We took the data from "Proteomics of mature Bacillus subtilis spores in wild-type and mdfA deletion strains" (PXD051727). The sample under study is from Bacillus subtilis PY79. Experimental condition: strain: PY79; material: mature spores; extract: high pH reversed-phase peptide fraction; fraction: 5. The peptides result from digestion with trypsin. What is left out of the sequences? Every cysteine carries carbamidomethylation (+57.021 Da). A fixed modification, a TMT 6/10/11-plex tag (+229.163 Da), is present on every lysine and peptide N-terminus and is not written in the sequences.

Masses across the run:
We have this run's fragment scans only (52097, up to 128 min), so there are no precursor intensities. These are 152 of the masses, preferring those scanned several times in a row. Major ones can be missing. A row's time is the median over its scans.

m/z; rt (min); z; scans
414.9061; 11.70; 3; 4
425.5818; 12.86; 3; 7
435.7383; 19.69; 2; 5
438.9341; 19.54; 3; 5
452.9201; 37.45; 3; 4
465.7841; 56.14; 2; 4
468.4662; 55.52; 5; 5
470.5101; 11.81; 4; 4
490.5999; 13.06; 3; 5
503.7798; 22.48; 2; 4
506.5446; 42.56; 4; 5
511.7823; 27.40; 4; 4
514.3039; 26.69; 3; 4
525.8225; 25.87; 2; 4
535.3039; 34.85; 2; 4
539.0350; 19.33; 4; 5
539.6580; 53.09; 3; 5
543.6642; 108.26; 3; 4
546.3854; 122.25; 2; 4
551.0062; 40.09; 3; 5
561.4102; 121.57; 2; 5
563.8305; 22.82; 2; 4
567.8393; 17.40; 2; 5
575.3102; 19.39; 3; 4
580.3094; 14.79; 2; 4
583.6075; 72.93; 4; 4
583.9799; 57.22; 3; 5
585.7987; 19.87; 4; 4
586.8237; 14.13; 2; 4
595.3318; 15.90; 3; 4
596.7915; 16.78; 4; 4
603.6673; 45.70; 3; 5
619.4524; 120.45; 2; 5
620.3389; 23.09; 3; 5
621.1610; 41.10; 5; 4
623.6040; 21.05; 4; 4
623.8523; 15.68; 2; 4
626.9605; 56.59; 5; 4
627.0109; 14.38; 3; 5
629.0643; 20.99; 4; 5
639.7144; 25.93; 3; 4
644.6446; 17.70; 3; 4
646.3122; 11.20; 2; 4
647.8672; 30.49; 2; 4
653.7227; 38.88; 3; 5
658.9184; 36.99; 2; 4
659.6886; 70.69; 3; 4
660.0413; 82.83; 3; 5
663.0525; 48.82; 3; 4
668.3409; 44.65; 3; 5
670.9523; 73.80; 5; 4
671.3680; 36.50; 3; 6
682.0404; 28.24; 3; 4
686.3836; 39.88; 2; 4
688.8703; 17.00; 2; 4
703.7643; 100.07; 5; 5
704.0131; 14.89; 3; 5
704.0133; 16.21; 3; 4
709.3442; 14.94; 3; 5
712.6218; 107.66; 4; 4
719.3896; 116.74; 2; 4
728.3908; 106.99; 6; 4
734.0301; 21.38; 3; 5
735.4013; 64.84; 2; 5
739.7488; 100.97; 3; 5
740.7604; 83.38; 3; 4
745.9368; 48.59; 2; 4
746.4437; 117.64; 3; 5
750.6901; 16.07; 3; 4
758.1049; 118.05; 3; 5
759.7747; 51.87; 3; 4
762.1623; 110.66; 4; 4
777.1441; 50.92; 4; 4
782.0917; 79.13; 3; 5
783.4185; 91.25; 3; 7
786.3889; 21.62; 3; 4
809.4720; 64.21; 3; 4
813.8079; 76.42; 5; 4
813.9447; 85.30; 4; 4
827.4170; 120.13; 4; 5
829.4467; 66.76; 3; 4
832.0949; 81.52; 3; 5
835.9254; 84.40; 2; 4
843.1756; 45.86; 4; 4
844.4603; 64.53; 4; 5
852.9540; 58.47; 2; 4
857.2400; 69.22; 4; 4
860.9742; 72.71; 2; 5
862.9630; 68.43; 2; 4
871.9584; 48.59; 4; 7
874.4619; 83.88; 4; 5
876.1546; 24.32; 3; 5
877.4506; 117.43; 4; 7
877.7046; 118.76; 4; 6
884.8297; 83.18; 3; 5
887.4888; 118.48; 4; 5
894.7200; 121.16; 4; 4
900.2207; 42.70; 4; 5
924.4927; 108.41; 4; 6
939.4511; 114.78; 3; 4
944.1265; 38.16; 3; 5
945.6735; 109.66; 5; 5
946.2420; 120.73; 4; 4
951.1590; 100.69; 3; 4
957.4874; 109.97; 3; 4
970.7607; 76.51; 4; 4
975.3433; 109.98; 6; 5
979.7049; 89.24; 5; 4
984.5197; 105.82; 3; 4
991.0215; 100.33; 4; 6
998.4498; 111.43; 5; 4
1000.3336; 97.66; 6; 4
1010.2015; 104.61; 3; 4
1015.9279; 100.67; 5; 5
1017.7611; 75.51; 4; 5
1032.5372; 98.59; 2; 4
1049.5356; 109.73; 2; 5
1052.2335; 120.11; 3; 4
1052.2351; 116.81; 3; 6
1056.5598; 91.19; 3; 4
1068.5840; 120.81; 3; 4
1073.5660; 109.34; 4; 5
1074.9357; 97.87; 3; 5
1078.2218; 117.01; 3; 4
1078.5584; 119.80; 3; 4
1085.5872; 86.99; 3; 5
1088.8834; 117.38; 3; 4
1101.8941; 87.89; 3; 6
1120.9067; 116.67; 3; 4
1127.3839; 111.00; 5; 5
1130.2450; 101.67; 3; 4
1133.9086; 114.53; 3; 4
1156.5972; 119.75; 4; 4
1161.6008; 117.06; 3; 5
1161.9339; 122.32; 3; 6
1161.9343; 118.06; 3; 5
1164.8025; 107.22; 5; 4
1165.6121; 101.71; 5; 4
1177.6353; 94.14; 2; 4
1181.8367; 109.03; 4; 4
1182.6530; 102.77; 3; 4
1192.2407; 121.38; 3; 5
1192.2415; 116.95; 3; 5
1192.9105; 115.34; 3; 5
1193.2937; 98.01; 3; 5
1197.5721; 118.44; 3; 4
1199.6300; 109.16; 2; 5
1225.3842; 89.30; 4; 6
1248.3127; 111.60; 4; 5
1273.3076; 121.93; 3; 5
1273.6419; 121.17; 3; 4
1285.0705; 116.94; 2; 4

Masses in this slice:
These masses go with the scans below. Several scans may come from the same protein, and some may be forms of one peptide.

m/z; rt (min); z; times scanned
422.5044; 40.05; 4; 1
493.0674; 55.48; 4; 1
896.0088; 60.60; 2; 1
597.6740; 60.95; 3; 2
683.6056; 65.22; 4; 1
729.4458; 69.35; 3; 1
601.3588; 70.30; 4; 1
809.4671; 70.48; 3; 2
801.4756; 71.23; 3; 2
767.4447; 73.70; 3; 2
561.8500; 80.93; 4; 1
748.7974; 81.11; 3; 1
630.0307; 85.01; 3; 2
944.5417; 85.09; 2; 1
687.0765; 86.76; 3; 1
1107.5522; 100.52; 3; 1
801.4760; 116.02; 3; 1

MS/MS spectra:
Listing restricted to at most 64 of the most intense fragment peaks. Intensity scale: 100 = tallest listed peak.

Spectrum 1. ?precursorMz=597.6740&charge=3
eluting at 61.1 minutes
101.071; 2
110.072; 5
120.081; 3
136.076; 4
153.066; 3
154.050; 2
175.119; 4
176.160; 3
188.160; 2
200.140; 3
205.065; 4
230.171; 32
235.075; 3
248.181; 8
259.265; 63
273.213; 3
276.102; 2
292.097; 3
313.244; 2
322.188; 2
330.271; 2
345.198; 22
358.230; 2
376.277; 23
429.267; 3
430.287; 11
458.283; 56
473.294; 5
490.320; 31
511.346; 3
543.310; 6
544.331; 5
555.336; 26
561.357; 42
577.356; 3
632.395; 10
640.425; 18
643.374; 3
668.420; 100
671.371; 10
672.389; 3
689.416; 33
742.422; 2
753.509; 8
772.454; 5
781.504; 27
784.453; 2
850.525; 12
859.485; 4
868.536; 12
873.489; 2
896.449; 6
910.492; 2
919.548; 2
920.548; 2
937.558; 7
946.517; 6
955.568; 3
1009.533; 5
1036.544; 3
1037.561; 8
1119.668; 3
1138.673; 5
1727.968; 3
Top candidate: DIPLISSM(+15.99)GAANK (prob. 99%)
From: tRNA threonylcarbamoyladenosine dehydratase (tcdA, O32037)
Identified fragments:
mz,ion
376.277,y1
490.320,y2
561.357,y3
632.395,y4
689.416,y5
345.198,b1
458.283,b2
555.336,b3
668.420,b4
781.504,b5
868.536,b6
955.568,b7
473.294,y2-NH3
544.331,y3-NH3
672.389,y5-NH3
772.454,y6-CH4SO
859.485,y7-CH4SO
946.517,y8-CH4SO
850.525,b6-H2O
937.558,b7-H2O
430.287,a2
640.425,a4
753.509,a5
205.065,int. M(+15.99)G
235.075,int. SM(+15.99)
276.102,int. M(+15.99)GA
292.097,int. SM(+15.99)G
230.171,cleaved tag

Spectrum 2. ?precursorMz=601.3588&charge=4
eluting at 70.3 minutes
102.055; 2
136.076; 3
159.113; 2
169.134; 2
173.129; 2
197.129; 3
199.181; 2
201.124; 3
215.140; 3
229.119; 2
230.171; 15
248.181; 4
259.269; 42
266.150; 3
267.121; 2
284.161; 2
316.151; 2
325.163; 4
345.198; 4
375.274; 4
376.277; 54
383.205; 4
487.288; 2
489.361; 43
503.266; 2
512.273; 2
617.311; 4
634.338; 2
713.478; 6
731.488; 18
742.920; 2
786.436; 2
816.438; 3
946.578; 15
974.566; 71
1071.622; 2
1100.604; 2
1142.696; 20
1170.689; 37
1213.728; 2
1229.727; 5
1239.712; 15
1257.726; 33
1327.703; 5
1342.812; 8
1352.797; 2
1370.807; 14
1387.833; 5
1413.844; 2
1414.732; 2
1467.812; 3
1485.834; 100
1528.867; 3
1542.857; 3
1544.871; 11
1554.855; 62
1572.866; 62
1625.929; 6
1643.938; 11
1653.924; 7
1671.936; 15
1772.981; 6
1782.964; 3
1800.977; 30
Top candidate: DTGNKPVSLDSVELIK (prob. 99%)
From: General stress protein Ctc (ctc, P14194)
Identified fragments:
mz,ion
376.277,y1
489.361,y2
731.488,y4
345.198,b1
503.266,b3
617.311,b4
974.566,b5
1071.622,b6
1170.689,b7
1257.726,b8
1370.807,b9
1485.834,b10
1572.866,b11
1671.936,b12
1800.977,b13
713.478,y4-H2O
1239.712,b8-H2O
1352.797,b9-H2O
1467.812,b10-H2O
1554.855,b11-H2O
1653.924,b12-H2O
1782.964,b13-H2O
946.578,a5
1142.696,a7
1229.727,a8
1342.812,a9
1544.871,a11
1643.938,a12
1772.981,a13
169.134,int. PV-CO
173.129,int. SL-CO
197.129,int. PV
201.124,int. SL
229.119,int. LD
266.150,int. PVS-H2O
284.161,int. PVS
316.151,int. SLD
512.273,int. PVSLD
102.055,immonium E
230.171,cleaved tag

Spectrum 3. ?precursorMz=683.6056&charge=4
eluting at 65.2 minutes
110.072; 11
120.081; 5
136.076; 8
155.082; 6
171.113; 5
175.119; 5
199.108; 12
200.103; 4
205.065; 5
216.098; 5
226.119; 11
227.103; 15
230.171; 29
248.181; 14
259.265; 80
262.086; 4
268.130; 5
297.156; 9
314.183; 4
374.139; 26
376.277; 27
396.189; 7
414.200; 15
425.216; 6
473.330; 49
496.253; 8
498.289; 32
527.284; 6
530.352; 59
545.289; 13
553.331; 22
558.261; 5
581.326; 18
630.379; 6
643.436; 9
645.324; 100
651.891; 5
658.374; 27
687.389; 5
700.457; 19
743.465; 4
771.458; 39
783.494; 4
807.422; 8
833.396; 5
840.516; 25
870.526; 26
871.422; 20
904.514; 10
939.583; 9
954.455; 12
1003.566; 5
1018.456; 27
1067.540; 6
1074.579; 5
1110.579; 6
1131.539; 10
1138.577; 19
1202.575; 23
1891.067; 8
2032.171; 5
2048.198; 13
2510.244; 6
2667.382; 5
Top candidate: unassigned

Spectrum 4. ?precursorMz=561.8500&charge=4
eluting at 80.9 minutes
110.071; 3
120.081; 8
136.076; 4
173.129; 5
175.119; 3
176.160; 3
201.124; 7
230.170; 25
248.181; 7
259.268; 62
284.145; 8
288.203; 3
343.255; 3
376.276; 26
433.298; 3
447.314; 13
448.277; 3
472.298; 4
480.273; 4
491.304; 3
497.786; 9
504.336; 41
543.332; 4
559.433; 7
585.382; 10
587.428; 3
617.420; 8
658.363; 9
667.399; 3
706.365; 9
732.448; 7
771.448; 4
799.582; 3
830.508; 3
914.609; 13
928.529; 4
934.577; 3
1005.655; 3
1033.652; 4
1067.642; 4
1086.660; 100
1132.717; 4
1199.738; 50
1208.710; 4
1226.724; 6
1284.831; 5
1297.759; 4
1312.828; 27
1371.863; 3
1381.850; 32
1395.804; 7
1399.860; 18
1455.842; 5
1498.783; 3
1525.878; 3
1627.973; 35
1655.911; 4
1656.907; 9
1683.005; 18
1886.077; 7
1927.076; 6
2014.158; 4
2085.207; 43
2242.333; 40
Top candidate: VLKDGDIISIDIGAK (prob. 98%)
From: Methionine aminopeptidase 1 (map, P19994)
Identified fragments:
mz,ion
376.276,y1
447.314,y2
504.336,y3
617.420,y4
732.448,y5
799.582,b3
914.609,b4
1086.660,b6
1199.738,b7
1312.828,b8
1399.860,b9
1627.973,b11
1381.850,b9-H2O
1284.831,a8
1371.863,a9
173.129,int. IS-CO
201.124,int. IS
230.170,cleaved tag

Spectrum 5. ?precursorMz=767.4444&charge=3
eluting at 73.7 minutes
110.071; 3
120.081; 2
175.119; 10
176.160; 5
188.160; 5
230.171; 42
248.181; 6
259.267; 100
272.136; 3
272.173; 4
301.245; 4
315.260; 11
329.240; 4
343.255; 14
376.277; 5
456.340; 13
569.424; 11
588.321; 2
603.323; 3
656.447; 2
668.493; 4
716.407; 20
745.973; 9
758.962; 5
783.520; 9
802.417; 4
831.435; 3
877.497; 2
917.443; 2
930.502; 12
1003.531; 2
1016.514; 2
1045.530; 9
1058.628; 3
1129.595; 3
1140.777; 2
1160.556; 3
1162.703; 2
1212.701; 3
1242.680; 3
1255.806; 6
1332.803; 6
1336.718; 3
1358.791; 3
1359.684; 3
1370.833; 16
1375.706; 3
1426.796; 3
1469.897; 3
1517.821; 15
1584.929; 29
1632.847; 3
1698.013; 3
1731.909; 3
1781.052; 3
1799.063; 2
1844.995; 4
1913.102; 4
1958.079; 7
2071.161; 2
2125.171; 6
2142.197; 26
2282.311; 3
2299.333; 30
Top candidate: ILLVDKDDVDITNVNR (prob. 99%)
From: tRNA threonylcarbamoyladenosine dehydratase (tcdA, O32037)
Identified fragments:
mz,ion
175.119,y1
603.323,y5
716.407,y6
831.435,y7
930.502,y8
1045.530,y9
1160.556,y10
1517.821,y11
1632.847,y12
1731.909,y13
1844.995,y14
1958.079,y15
343.255,b1
456.340,b2
569.424,b3
668.493,b4
783.520,b5
1140.777,b6
1255.806,b7
1370.833,b8
1469.897,b9
1584.929,b10
1698.013,b11
1799.063,b12
1913.102,b13
272.136,y2-NH3
1781.052,b12-H2O
315.260,a1
588.321,int. DKD
230.171,cleaved tag

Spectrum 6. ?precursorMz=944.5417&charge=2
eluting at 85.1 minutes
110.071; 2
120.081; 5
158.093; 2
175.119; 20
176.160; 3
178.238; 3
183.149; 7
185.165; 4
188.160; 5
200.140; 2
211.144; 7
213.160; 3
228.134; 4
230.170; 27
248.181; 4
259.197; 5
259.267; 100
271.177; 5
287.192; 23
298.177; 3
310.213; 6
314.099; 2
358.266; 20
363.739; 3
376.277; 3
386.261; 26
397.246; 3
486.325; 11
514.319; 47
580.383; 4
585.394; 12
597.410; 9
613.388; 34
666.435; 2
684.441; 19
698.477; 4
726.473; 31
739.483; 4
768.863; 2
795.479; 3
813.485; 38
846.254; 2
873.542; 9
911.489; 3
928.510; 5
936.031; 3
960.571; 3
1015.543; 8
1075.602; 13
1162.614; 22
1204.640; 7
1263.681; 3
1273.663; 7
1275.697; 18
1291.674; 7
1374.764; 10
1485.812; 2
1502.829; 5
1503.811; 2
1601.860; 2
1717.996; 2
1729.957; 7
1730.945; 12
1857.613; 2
Top candidate: GVQVIFSDESPIVIR (prob. 99%)
From: tRNA threonylcarbamoyladenosine dehydratase (tcdA, O32037)
Identified fragments:
mz,ion
175.119,y1
597.410,y5
684.441,y6
813.485,y7
928.510,y8
1015.543,y9
1162.614,y10
1275.697,y11
1374.764,y12
1502.829,y13
287.192,b1
386.261,b2
514.319,b3
613.388,b4
726.473,b5
873.542,b6
960.571,b7
1075.602,b8
1204.640,b9
1291.674,b10
158.093,y1-NH3
271.177,y2-NH3
580.383,y5-NH3
666.435,y6-H2O
795.479,y7-H2O
911.489,y8-NH3
1273.663,b10-H2O
259.197,a1
358.266,a2
486.325,a3
585.394,a4
698.477,a5
1263.681,a10
936.031,precursor-NH3^2
183.149,int. PI-CO
185.165,int. VI-CO
200.140,int. VQ-CO
211.144,int. PI
213.160,int. VI
228.134,int. VQ
298.177,int. SPI
310.213,int. PIV
397.246,int. SPIV
120.081,immonium F
230.170,cleaved tag

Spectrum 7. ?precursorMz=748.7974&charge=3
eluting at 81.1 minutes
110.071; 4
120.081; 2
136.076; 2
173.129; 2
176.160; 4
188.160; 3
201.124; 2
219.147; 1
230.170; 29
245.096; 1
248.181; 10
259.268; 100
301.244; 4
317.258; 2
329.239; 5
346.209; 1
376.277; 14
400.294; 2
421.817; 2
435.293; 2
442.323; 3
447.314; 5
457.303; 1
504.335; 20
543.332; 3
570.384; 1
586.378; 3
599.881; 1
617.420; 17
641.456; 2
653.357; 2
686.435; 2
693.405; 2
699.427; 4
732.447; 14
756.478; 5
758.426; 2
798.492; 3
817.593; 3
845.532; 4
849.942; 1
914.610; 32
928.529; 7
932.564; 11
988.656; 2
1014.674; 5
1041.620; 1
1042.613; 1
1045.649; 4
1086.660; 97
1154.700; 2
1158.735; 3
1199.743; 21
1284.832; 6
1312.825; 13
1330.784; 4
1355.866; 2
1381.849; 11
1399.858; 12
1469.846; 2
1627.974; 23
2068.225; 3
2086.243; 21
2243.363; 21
Same neutral mass as scan 4, in a different charge state and at about the same time. Recurring here: scan 4's b8, b9, b11, y1, y2, y3, y4 and y5.
Top candidate: VLKDGDIISIDIGAK (prob. 99%)
From: Methionine aminopeptidase 1 (map, P19994)
Identified fragments:
mz,ion
376.277,y1
447.314,y2
504.335,y3
617.420,y4
732.447,y5
845.532,y6
932.564,y7
1045.649,y8
1158.735,y9
1330.784,y11
329.239,b1
442.323,b2
400.294,b3^2
914.610,b4
1086.660,b6
1199.743,b7
1312.825,b8
1399.858,b9
1627.974,b11
1381.849,b9-H2O
301.244,a1
1284.832,a8
173.129,int. IS-CO
201.124,int. IS
586.378,int. LKD
230.170,cleaved tag

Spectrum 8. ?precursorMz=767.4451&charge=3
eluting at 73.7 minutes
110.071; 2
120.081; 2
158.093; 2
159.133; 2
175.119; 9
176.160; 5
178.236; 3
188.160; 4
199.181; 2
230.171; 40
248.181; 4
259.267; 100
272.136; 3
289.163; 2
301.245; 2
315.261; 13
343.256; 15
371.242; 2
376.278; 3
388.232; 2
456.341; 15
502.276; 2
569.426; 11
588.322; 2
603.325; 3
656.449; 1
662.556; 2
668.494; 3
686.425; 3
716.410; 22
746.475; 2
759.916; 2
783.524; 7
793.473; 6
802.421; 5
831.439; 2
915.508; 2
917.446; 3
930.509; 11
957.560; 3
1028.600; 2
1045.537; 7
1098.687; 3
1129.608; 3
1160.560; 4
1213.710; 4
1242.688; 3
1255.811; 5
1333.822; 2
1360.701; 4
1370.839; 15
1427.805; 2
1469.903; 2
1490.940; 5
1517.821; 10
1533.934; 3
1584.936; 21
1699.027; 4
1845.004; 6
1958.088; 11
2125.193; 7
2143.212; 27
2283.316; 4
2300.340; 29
The same precursor as scan 5 and at about the same time. Shared peaks include scan 5's y6, y7, y8, y9, y10, y11, y14 and y15.
Top candidate: ILLVDKDDVDITNVNR (prob. 99%)
From: tRNA threonylcarbamoyladenosine dehydratase (tcdA, O32037)
Identified fragments:
mz,ion
175.119,y1
289.163,y2
388.232,y3
502.276,y4
603.325,y5
716.410,y6
831.439,y7
930.509,y8
1045.537,y9
1160.560,y10
1517.821,y11
1845.004,y14
1958.088,y15
343.256,b1
456.341,b2
569.426,b3
668.494,b4
783.524,b5
1255.811,b7
1370.839,b8
1469.903,b9
1584.936,b10
158.093,y1-NH3
272.136,y2-NH3
315.261,a1
2300.340,precursor
588.322,int. DKD
230.171,cleaved tag

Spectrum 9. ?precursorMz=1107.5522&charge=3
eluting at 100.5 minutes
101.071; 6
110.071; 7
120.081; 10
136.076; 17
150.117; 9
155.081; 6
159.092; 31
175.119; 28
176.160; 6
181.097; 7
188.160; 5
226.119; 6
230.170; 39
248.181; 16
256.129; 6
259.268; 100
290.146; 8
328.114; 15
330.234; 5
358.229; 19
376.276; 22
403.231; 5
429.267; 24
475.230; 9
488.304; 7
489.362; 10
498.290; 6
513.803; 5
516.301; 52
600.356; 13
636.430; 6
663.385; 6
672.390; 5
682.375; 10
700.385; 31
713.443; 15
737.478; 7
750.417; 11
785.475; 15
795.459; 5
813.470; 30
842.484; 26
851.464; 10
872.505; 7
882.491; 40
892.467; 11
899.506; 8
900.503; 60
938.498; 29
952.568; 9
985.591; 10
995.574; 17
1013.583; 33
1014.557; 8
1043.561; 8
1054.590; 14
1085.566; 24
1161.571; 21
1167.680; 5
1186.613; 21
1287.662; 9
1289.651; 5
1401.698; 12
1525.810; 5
Top candidate: unassigned

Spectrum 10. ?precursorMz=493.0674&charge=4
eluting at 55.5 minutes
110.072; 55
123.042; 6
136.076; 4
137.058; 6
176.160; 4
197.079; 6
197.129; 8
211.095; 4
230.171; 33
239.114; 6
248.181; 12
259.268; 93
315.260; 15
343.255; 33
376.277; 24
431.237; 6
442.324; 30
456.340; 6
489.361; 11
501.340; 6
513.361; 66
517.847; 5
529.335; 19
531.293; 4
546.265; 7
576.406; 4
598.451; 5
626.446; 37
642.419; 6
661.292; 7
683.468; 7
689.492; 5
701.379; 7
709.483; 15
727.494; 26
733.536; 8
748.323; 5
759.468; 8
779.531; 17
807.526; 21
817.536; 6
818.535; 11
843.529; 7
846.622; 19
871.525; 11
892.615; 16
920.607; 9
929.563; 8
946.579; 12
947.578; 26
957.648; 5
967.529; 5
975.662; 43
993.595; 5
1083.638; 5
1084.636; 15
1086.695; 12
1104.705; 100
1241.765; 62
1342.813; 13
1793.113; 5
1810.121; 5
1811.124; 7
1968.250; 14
Top candidate: IVALTHEELKK selected as M+1 (prob. 99%)
From: Methionine aminopeptidase 1 (map, P19994)
Identified fragments:
mz,ion
376.277,y1
733.536,y2
846.622,y3
975.662,y4
1104.705,y5
1241.765,y6
1342.813,y7
343.255,b1
442.324,b2
513.361,b3
626.446,b4
727.494,b5
993.595,b7
957.648,y4-H2O
1086.695,y5-H2O
709.483,b5-H2O
315.260,a1
598.451,a4
1968.250,precursor
239.114,int. TH
110.072,immonium H
230.171,cleaved tag

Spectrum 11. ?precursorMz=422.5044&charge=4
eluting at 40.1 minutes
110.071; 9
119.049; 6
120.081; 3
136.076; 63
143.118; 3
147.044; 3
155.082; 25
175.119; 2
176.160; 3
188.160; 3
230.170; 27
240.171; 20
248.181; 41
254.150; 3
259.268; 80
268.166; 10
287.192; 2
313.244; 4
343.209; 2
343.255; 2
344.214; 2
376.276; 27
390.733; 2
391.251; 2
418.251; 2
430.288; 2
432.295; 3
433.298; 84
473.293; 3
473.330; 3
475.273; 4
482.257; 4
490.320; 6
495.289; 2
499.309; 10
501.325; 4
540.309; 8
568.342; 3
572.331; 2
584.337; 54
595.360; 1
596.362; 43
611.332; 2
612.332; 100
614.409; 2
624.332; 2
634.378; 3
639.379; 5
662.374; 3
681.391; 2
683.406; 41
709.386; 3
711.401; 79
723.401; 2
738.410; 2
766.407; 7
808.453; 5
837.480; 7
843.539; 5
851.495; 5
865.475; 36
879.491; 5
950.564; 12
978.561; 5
Top candidate: TSGHVPGIIYGK (prob. 99%)
From: General stress protein Ctc (ctc, P14194)
Identified fragments:
mz,ion
376.276,y1
433.298,y2
596.362,y3
418.251,b2
475.273,b3
612.332,b4
711.401,b5
808.453,b6
865.475,b7
978.561,b8
584.337,a4
683.406,a5
837.480,a7
950.564,a8
155.082,int. PG
254.150,int. VPG
268.166,int. PGI
110.071,immonium H
136.076,immonium Y
230.170,cleaved tag

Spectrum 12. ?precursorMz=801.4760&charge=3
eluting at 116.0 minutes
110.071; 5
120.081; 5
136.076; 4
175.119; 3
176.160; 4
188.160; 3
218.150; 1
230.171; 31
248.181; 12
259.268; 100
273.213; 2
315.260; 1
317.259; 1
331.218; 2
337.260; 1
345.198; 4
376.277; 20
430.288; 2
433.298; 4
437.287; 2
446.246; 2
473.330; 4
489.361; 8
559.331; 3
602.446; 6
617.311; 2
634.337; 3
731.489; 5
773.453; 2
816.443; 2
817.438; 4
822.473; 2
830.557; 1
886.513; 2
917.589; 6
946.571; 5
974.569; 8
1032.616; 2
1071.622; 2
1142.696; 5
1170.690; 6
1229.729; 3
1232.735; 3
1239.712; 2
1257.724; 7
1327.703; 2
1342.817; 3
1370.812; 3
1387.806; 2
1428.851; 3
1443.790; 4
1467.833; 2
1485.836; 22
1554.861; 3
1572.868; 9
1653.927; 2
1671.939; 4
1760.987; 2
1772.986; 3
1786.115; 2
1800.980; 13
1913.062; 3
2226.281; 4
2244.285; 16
The same neutral mass as scan 2, at another charge, but 46 min later. Recurring here: scan 2's b9, b10, b11, b12, b13, y1, y2 and y4.
Top candidate: DTGNKPVSLDSVELIK (prob. 99%)
From: General stress protein Ctc (ctc, P14194)
Identified fragments:
mz,ion
376.277,y1
489.361,y2
602.446,y3
731.489,y4
830.557,y5
917.589,y6
1032.616,y7
1232.735,y9
1428.851,y11
1786.115,y12
345.198,b1
446.246,b2
617.311,b4
974.569,b5
1071.622,b6
1170.690,b7
1257.724,b8
1370.812,b9
1485.836,b10
1572.868,b11
1671.939,b12
1800.980,b13
1239.712,b8-H2O
1467.833,b10-H2O
1554.861,b11-H2O
1653.927,b12-H2O
946.571,a5
1142.696,a7
1229.729,a8
1342.817,a9
1772.986,a13
230.171,cleaved tag

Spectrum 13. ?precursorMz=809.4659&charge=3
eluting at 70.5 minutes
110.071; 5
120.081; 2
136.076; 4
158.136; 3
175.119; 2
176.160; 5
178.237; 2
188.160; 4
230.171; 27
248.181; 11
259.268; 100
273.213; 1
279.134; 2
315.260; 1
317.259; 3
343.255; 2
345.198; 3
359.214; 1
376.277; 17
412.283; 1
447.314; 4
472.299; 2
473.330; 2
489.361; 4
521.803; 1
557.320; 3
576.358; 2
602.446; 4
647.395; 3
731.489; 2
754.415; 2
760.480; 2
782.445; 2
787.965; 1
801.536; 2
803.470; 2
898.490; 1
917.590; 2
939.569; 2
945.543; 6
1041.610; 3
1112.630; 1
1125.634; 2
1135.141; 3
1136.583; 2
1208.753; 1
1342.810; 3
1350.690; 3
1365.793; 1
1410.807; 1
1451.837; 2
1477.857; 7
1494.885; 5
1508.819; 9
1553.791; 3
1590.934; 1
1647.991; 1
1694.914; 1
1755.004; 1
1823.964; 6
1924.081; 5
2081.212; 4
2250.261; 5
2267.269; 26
Top candidate: DTGNKPVSLDSVELIK, carrying an aluminium ion in place of three protons (+23.958 Da) at an undetermined site (prob. 40%)
From: General stress protein Ctc (ctc, P14194), if the peptide is right
Identified fragments:
mz,ion
376.277,y1
489.361,y2
602.446,y3
731.489,y4
917.590,y6
345.198,b1
230.171,cleaved tag

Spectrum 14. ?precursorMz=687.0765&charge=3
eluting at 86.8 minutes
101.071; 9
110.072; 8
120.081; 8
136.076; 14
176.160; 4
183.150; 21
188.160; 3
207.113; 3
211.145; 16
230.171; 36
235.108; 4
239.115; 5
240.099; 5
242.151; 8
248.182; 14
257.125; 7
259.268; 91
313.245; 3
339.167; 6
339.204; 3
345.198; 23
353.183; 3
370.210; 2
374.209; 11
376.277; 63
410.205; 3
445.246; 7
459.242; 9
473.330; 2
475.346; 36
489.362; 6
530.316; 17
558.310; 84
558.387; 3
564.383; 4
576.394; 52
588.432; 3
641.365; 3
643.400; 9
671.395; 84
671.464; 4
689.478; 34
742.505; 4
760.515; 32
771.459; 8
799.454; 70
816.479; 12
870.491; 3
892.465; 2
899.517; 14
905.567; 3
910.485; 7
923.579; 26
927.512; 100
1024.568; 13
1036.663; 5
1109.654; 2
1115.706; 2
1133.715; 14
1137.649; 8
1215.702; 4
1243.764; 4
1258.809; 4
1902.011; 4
Top candidate: NGGVLQQPLYALTVK (prob. 90%)
From: General stress protein Ctc (ctc, P14194)
Identified fragments:
mz,ion
376.277,y1
475.346,y2
576.394,y3
689.478,y4
760.515,y5
923.579,y6
1036.663,y7
1133.715,y8
558.387,y3-H2O
671.464,y4-H2O
742.505,y5-H2O
905.567,y6-H2O
1115.706,y8-H2O
1243.764,y9-H2O
339.204,int. QPL
370.210,int. LQQ
374.209,int. PLY
445.246,int. PLYA
101.071,immonium Q
136.076,immonium Y
230.171,cleaved tag

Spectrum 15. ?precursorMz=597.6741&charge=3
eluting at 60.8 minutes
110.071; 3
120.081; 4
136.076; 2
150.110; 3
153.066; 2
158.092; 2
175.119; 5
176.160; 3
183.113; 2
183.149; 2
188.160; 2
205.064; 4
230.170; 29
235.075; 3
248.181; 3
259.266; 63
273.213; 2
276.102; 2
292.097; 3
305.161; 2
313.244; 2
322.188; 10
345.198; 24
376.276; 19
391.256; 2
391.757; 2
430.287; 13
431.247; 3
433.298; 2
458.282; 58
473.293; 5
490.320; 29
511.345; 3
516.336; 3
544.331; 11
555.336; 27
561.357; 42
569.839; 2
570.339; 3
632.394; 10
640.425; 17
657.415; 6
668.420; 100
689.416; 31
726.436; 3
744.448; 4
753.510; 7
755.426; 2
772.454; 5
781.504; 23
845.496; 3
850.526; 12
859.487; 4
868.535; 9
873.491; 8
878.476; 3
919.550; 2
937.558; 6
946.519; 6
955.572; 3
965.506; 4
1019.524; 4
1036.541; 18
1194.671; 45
The same precursor as scan 1 and at about the same time. The peaks in common include scan 1's b5, b6, b7, y1, y2, y3, y4 and y5.
Top candidate: DIPLISSM(+15.99)GAANK (prob. 99%)
From: tRNA threonylcarbamoyladenosine dehydratase (tcdA, O32037)
Identified fragments:
mz,ion
376.276,y1
490.320,y2
561.357,y3
632.394,y4
689.416,y5
345.198,b1
458.282,b2
555.336,b3
668.420,b4
781.504,b5
868.535,b6
955.572,b7
473.293,y2-NH3
544.331,y3-NH3
772.454,y6-CH4SO
859.487,y7-CH4SO
946.519,y8-CH4SO
850.526,b6-H2O
937.558,b7-H2O
430.287,a2
640.425,a4
753.510,a5
205.064,int. M(+15.99)G
235.075,int. SM(+15.99)
276.102,int. M(+15.99)GA
292.097,int. SM(+15.99)G
230.170,cleaved tag

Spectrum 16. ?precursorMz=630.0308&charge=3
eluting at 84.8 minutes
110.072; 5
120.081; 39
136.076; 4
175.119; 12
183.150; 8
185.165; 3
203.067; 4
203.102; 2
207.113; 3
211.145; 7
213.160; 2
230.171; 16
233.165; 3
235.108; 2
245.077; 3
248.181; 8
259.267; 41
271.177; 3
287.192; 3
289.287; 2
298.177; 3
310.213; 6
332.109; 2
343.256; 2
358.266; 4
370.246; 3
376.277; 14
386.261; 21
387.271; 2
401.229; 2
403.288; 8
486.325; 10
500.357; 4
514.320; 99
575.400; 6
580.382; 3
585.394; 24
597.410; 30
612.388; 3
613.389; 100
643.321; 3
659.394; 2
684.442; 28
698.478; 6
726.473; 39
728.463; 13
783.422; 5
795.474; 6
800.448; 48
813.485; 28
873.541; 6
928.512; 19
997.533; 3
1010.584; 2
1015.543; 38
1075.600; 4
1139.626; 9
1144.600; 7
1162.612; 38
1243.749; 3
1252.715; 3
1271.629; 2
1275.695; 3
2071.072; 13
Same neutral mass as scan 6, in a different charge state and at about the same time. Shared peaks include scan 6's y1, y5, y6, y7, y8, y9, y10 and y11.
Top candidate: GVQVIFSDESPIVIR (prob. 99%)
From: tRNA threonylcarbamoyladenosine dehydratase (tcdA, O32037)
Identified fragments:
mz,ion
175.119,y1
387.271,y3
500.357,y4
597.410,y5
684.442,y6
813.485,y7
928.512,y8
1015.543,y9
1162.612,y10
1275.695,y11
287.192,b1
386.261,b2
514.320,b3
613.389,b4
726.473,b5
873.541,b6
1075.600,b8
271.177,y2-NH3
370.246,y3-NH3
580.382,y5-NH3
795.474,y7-H2O
997.533,y9-H2O
1144.600,y10-H2O
358.266,a2
486.325,a3
585.394,a4
698.478,a5
183.150,int. PI-CO
185.165,int. VI-CO
203.067,int. SD
207.113,int. FS-CO
211.145,int. PI
213.160,int. VI
235.108,int. FS
245.077,int. DE
298.177,int. SPI
310.213,int. PIV
332.109,int. SDE
120.081,immonium F
230.171,cleaved tag

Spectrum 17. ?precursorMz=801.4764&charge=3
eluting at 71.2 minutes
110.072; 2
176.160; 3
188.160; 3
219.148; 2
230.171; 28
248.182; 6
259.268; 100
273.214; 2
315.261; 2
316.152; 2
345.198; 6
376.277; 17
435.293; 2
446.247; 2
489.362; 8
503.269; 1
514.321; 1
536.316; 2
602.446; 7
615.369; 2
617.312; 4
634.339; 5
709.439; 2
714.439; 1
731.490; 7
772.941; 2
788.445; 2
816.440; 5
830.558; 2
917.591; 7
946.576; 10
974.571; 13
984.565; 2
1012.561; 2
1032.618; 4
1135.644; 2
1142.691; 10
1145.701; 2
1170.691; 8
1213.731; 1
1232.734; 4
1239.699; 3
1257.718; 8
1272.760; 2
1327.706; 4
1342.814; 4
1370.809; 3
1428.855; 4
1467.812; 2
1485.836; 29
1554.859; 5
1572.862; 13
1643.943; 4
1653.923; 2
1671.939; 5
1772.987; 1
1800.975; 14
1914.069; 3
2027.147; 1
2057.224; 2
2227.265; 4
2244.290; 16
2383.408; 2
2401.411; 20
Same precursor as scan 12, but 45 min earlier. Shared peaks include that scan's y2, y3, y4, y5, y6, y7, y9 and y11.
Top candidate: DTGNKPVSLDSVELIK (prob. 99%)
From: General stress protein Ctc (ctc, P14194)
Identified fragments:
mz,ion
376.277,y1
489.362,y2
602.446,y3
731.490,y4
830.558,y5
917.591,y6
1032.618,y7
1145.701,y8
1232.734,y9
1428.855,y11
345.198,b1
446.247,b2
503.269,b3
617.312,b4
974.571,b5
536.316,b6^2
1170.691,b7
1257.718,b8
1370.809,b9
1485.836,b10
1572.862,b11
1671.939,b12
1800.975,b13
1914.069,b14
2027.147,b15
1554.859,b11-H2O
1653.923,b12-H2O
946.576,a5
1142.691,a7
1342.814,a9
1643.943,a12
1772.987,a13
316.152,int. SLD
230.171,cleaved tag

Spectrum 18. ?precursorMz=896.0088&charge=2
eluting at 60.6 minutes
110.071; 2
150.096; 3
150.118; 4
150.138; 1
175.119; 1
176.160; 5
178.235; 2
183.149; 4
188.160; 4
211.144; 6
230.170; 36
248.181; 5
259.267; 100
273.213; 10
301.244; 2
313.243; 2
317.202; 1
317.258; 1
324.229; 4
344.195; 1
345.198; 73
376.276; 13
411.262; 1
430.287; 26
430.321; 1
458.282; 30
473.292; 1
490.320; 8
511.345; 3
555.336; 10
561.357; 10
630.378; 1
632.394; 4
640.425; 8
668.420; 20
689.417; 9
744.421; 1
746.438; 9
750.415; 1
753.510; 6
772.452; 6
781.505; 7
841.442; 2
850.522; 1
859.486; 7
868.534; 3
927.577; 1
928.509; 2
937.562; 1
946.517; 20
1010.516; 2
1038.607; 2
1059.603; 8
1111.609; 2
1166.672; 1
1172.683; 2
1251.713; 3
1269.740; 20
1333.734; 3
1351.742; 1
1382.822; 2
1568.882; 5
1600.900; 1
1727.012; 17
The same neutral mass as scan 15, in a different charge state and at about the same time. Shared peaks include that scan's b4, b5, b6, y1, y2, y3, y4 and y5.
Top candidate: DIPLISSM(+15.99)GAANK (prob. 99%)
From: tRNA threonylcarbamoyladenosine dehydratase (tcdA, O32037)
Identified fragments:
mz,ion
376.276,y1
490.320,y2
561.357,y3
632.394,y4
689.417,y5
1010.516,y8
1333.734,y11
345.198,b1
458.282,b2
555.336,b3
668.420,b4
781.505,b5
868.534,b6
473.292,y2-NH3
772.452,y6-CH4SO
859.486,y7-CH4SO
946.517,y8-CH4SO
1059.603,y9-CH4SO
1172.683,y10-CH4SO
1269.740,y11-CH4SO
1382.822,y12-CH4SO
850.522,b6-H2O
937.562,b7-H2O
1038.607,b8-CH4SO
1166.672,b10-CH4SO
1351.742,b12-CH4SO
317.202,a1
430.287,a2
640.425,a4
753.510,a5
183.149,int. IP-CO
211.144,int. IP
324.229,int. IPL
411.262,int. PLIS
230.170,cleaved tag

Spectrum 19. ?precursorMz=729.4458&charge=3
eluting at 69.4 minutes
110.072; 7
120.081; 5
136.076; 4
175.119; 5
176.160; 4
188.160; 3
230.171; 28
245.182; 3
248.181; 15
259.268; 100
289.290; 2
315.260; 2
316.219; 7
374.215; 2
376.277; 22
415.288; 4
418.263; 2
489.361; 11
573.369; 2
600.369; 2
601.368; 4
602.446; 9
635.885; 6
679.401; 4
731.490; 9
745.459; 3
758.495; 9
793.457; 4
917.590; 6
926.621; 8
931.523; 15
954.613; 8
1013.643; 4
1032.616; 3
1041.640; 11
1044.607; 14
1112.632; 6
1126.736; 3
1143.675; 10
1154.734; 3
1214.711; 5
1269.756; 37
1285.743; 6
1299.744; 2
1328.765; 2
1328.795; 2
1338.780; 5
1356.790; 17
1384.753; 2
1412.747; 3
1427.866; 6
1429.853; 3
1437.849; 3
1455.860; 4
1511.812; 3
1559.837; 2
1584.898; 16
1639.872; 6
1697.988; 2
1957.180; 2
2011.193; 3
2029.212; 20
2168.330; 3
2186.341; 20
Against scan 2, this peptide measures about 216.09 Da lighter. Shared peaks include scan 2's y1, y2 and y4. Moved by the same mass: that scan's b7 to 954.613 (b5 here), b8 to 1041.640 (b6 here), b9 to 1154.734 (b7 here), b10 to 1269.756 (b8 here), b11 to 1356.790 (b9 here).
Top candidate: GNKPVSLDSVELIK (prob. 99%)
From: General stress protein Ctc (ctc, P14194)
Identified fragments:
mz,ion
376.277,y1
489.361,y2
245.182,y2^2
602.446,y3
731.490,y4
917.590,y6
1032.616,y7
758.495,b3
954.613,b5
1041.640,b6
1154.734,b7
1269.756,b8
1356.790,b9
1455.860,b10
1584.898,b11
1697.988,b12
1214.711,y9-H2O
1338.780,b9-H2O
1437.849,b10-H2O
926.621,a5
1126.736,a7
1328.795,a9
1427.866,a10
2186.341,precursor
230.171,cleaved tag

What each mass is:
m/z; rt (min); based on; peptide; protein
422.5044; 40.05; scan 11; TSGHVPGIIYGK; ctc
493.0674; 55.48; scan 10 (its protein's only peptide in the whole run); IVALTHEELKK selected as M+1; map (rests on one peptide)
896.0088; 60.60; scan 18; DIPLISSM(+15.99)GAANK; tcdA
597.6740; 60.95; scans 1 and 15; DIPLISSM(+15.99)GAANK; tcdA
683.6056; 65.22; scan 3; unassigned; -
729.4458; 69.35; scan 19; GNKPVSLDSVELIK; ctc
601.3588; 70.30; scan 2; DTGNKPVSLDSVELIK; ctc
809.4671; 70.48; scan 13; DTGNKPVSLDSVELIK, carrying an aluminium ion in place of three protons (+23.958 Da) at an undetermined site (only a guess); ctc, if the peptide is right
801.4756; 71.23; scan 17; DTGNKPVSLDSVELIK; ctc
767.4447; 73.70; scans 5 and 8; ILLVDKDDVDITNVNR; tcdA
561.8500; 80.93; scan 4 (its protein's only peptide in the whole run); VLKDGDIISIDIGAK; map (rests on one peptide)
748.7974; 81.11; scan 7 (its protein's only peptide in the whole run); VLKDGDIISIDIGAK; map (rests on one peptide)
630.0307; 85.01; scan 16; GVQVIFSDESPIVIR; tcdA
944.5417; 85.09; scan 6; GVQVIFSDESPIVIR; tcdA
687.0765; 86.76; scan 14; NGGVLQQPLYALTVK; ctc
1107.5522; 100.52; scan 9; unassigned; -
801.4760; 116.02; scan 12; DTGNKPVSLDSVELIK; ctc

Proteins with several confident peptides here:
- Scans 1, 5, 6, 8, 15, 16 and 18: 3 peptides of tRNA threonylcarbamoyladenosine dehydratase (tcdA, O32037). These scans cover residues 49-64, 138-150 and 185-199 of its 254 residues.
- Scans 2, 11, 12, 14, 17 and 19: 4 peptides of General stress protein Ctc (ctc, P14194). These scans cover residues 22-49 and 116-130 of its 204 residues. Scan 13 may belong here too.
- Scans 4, 7 and 10: 2 peptides of Methionine aminopeptidase 1 (map, P19994). These scans cover residues 19-29 and 84-98 of its 248 residues.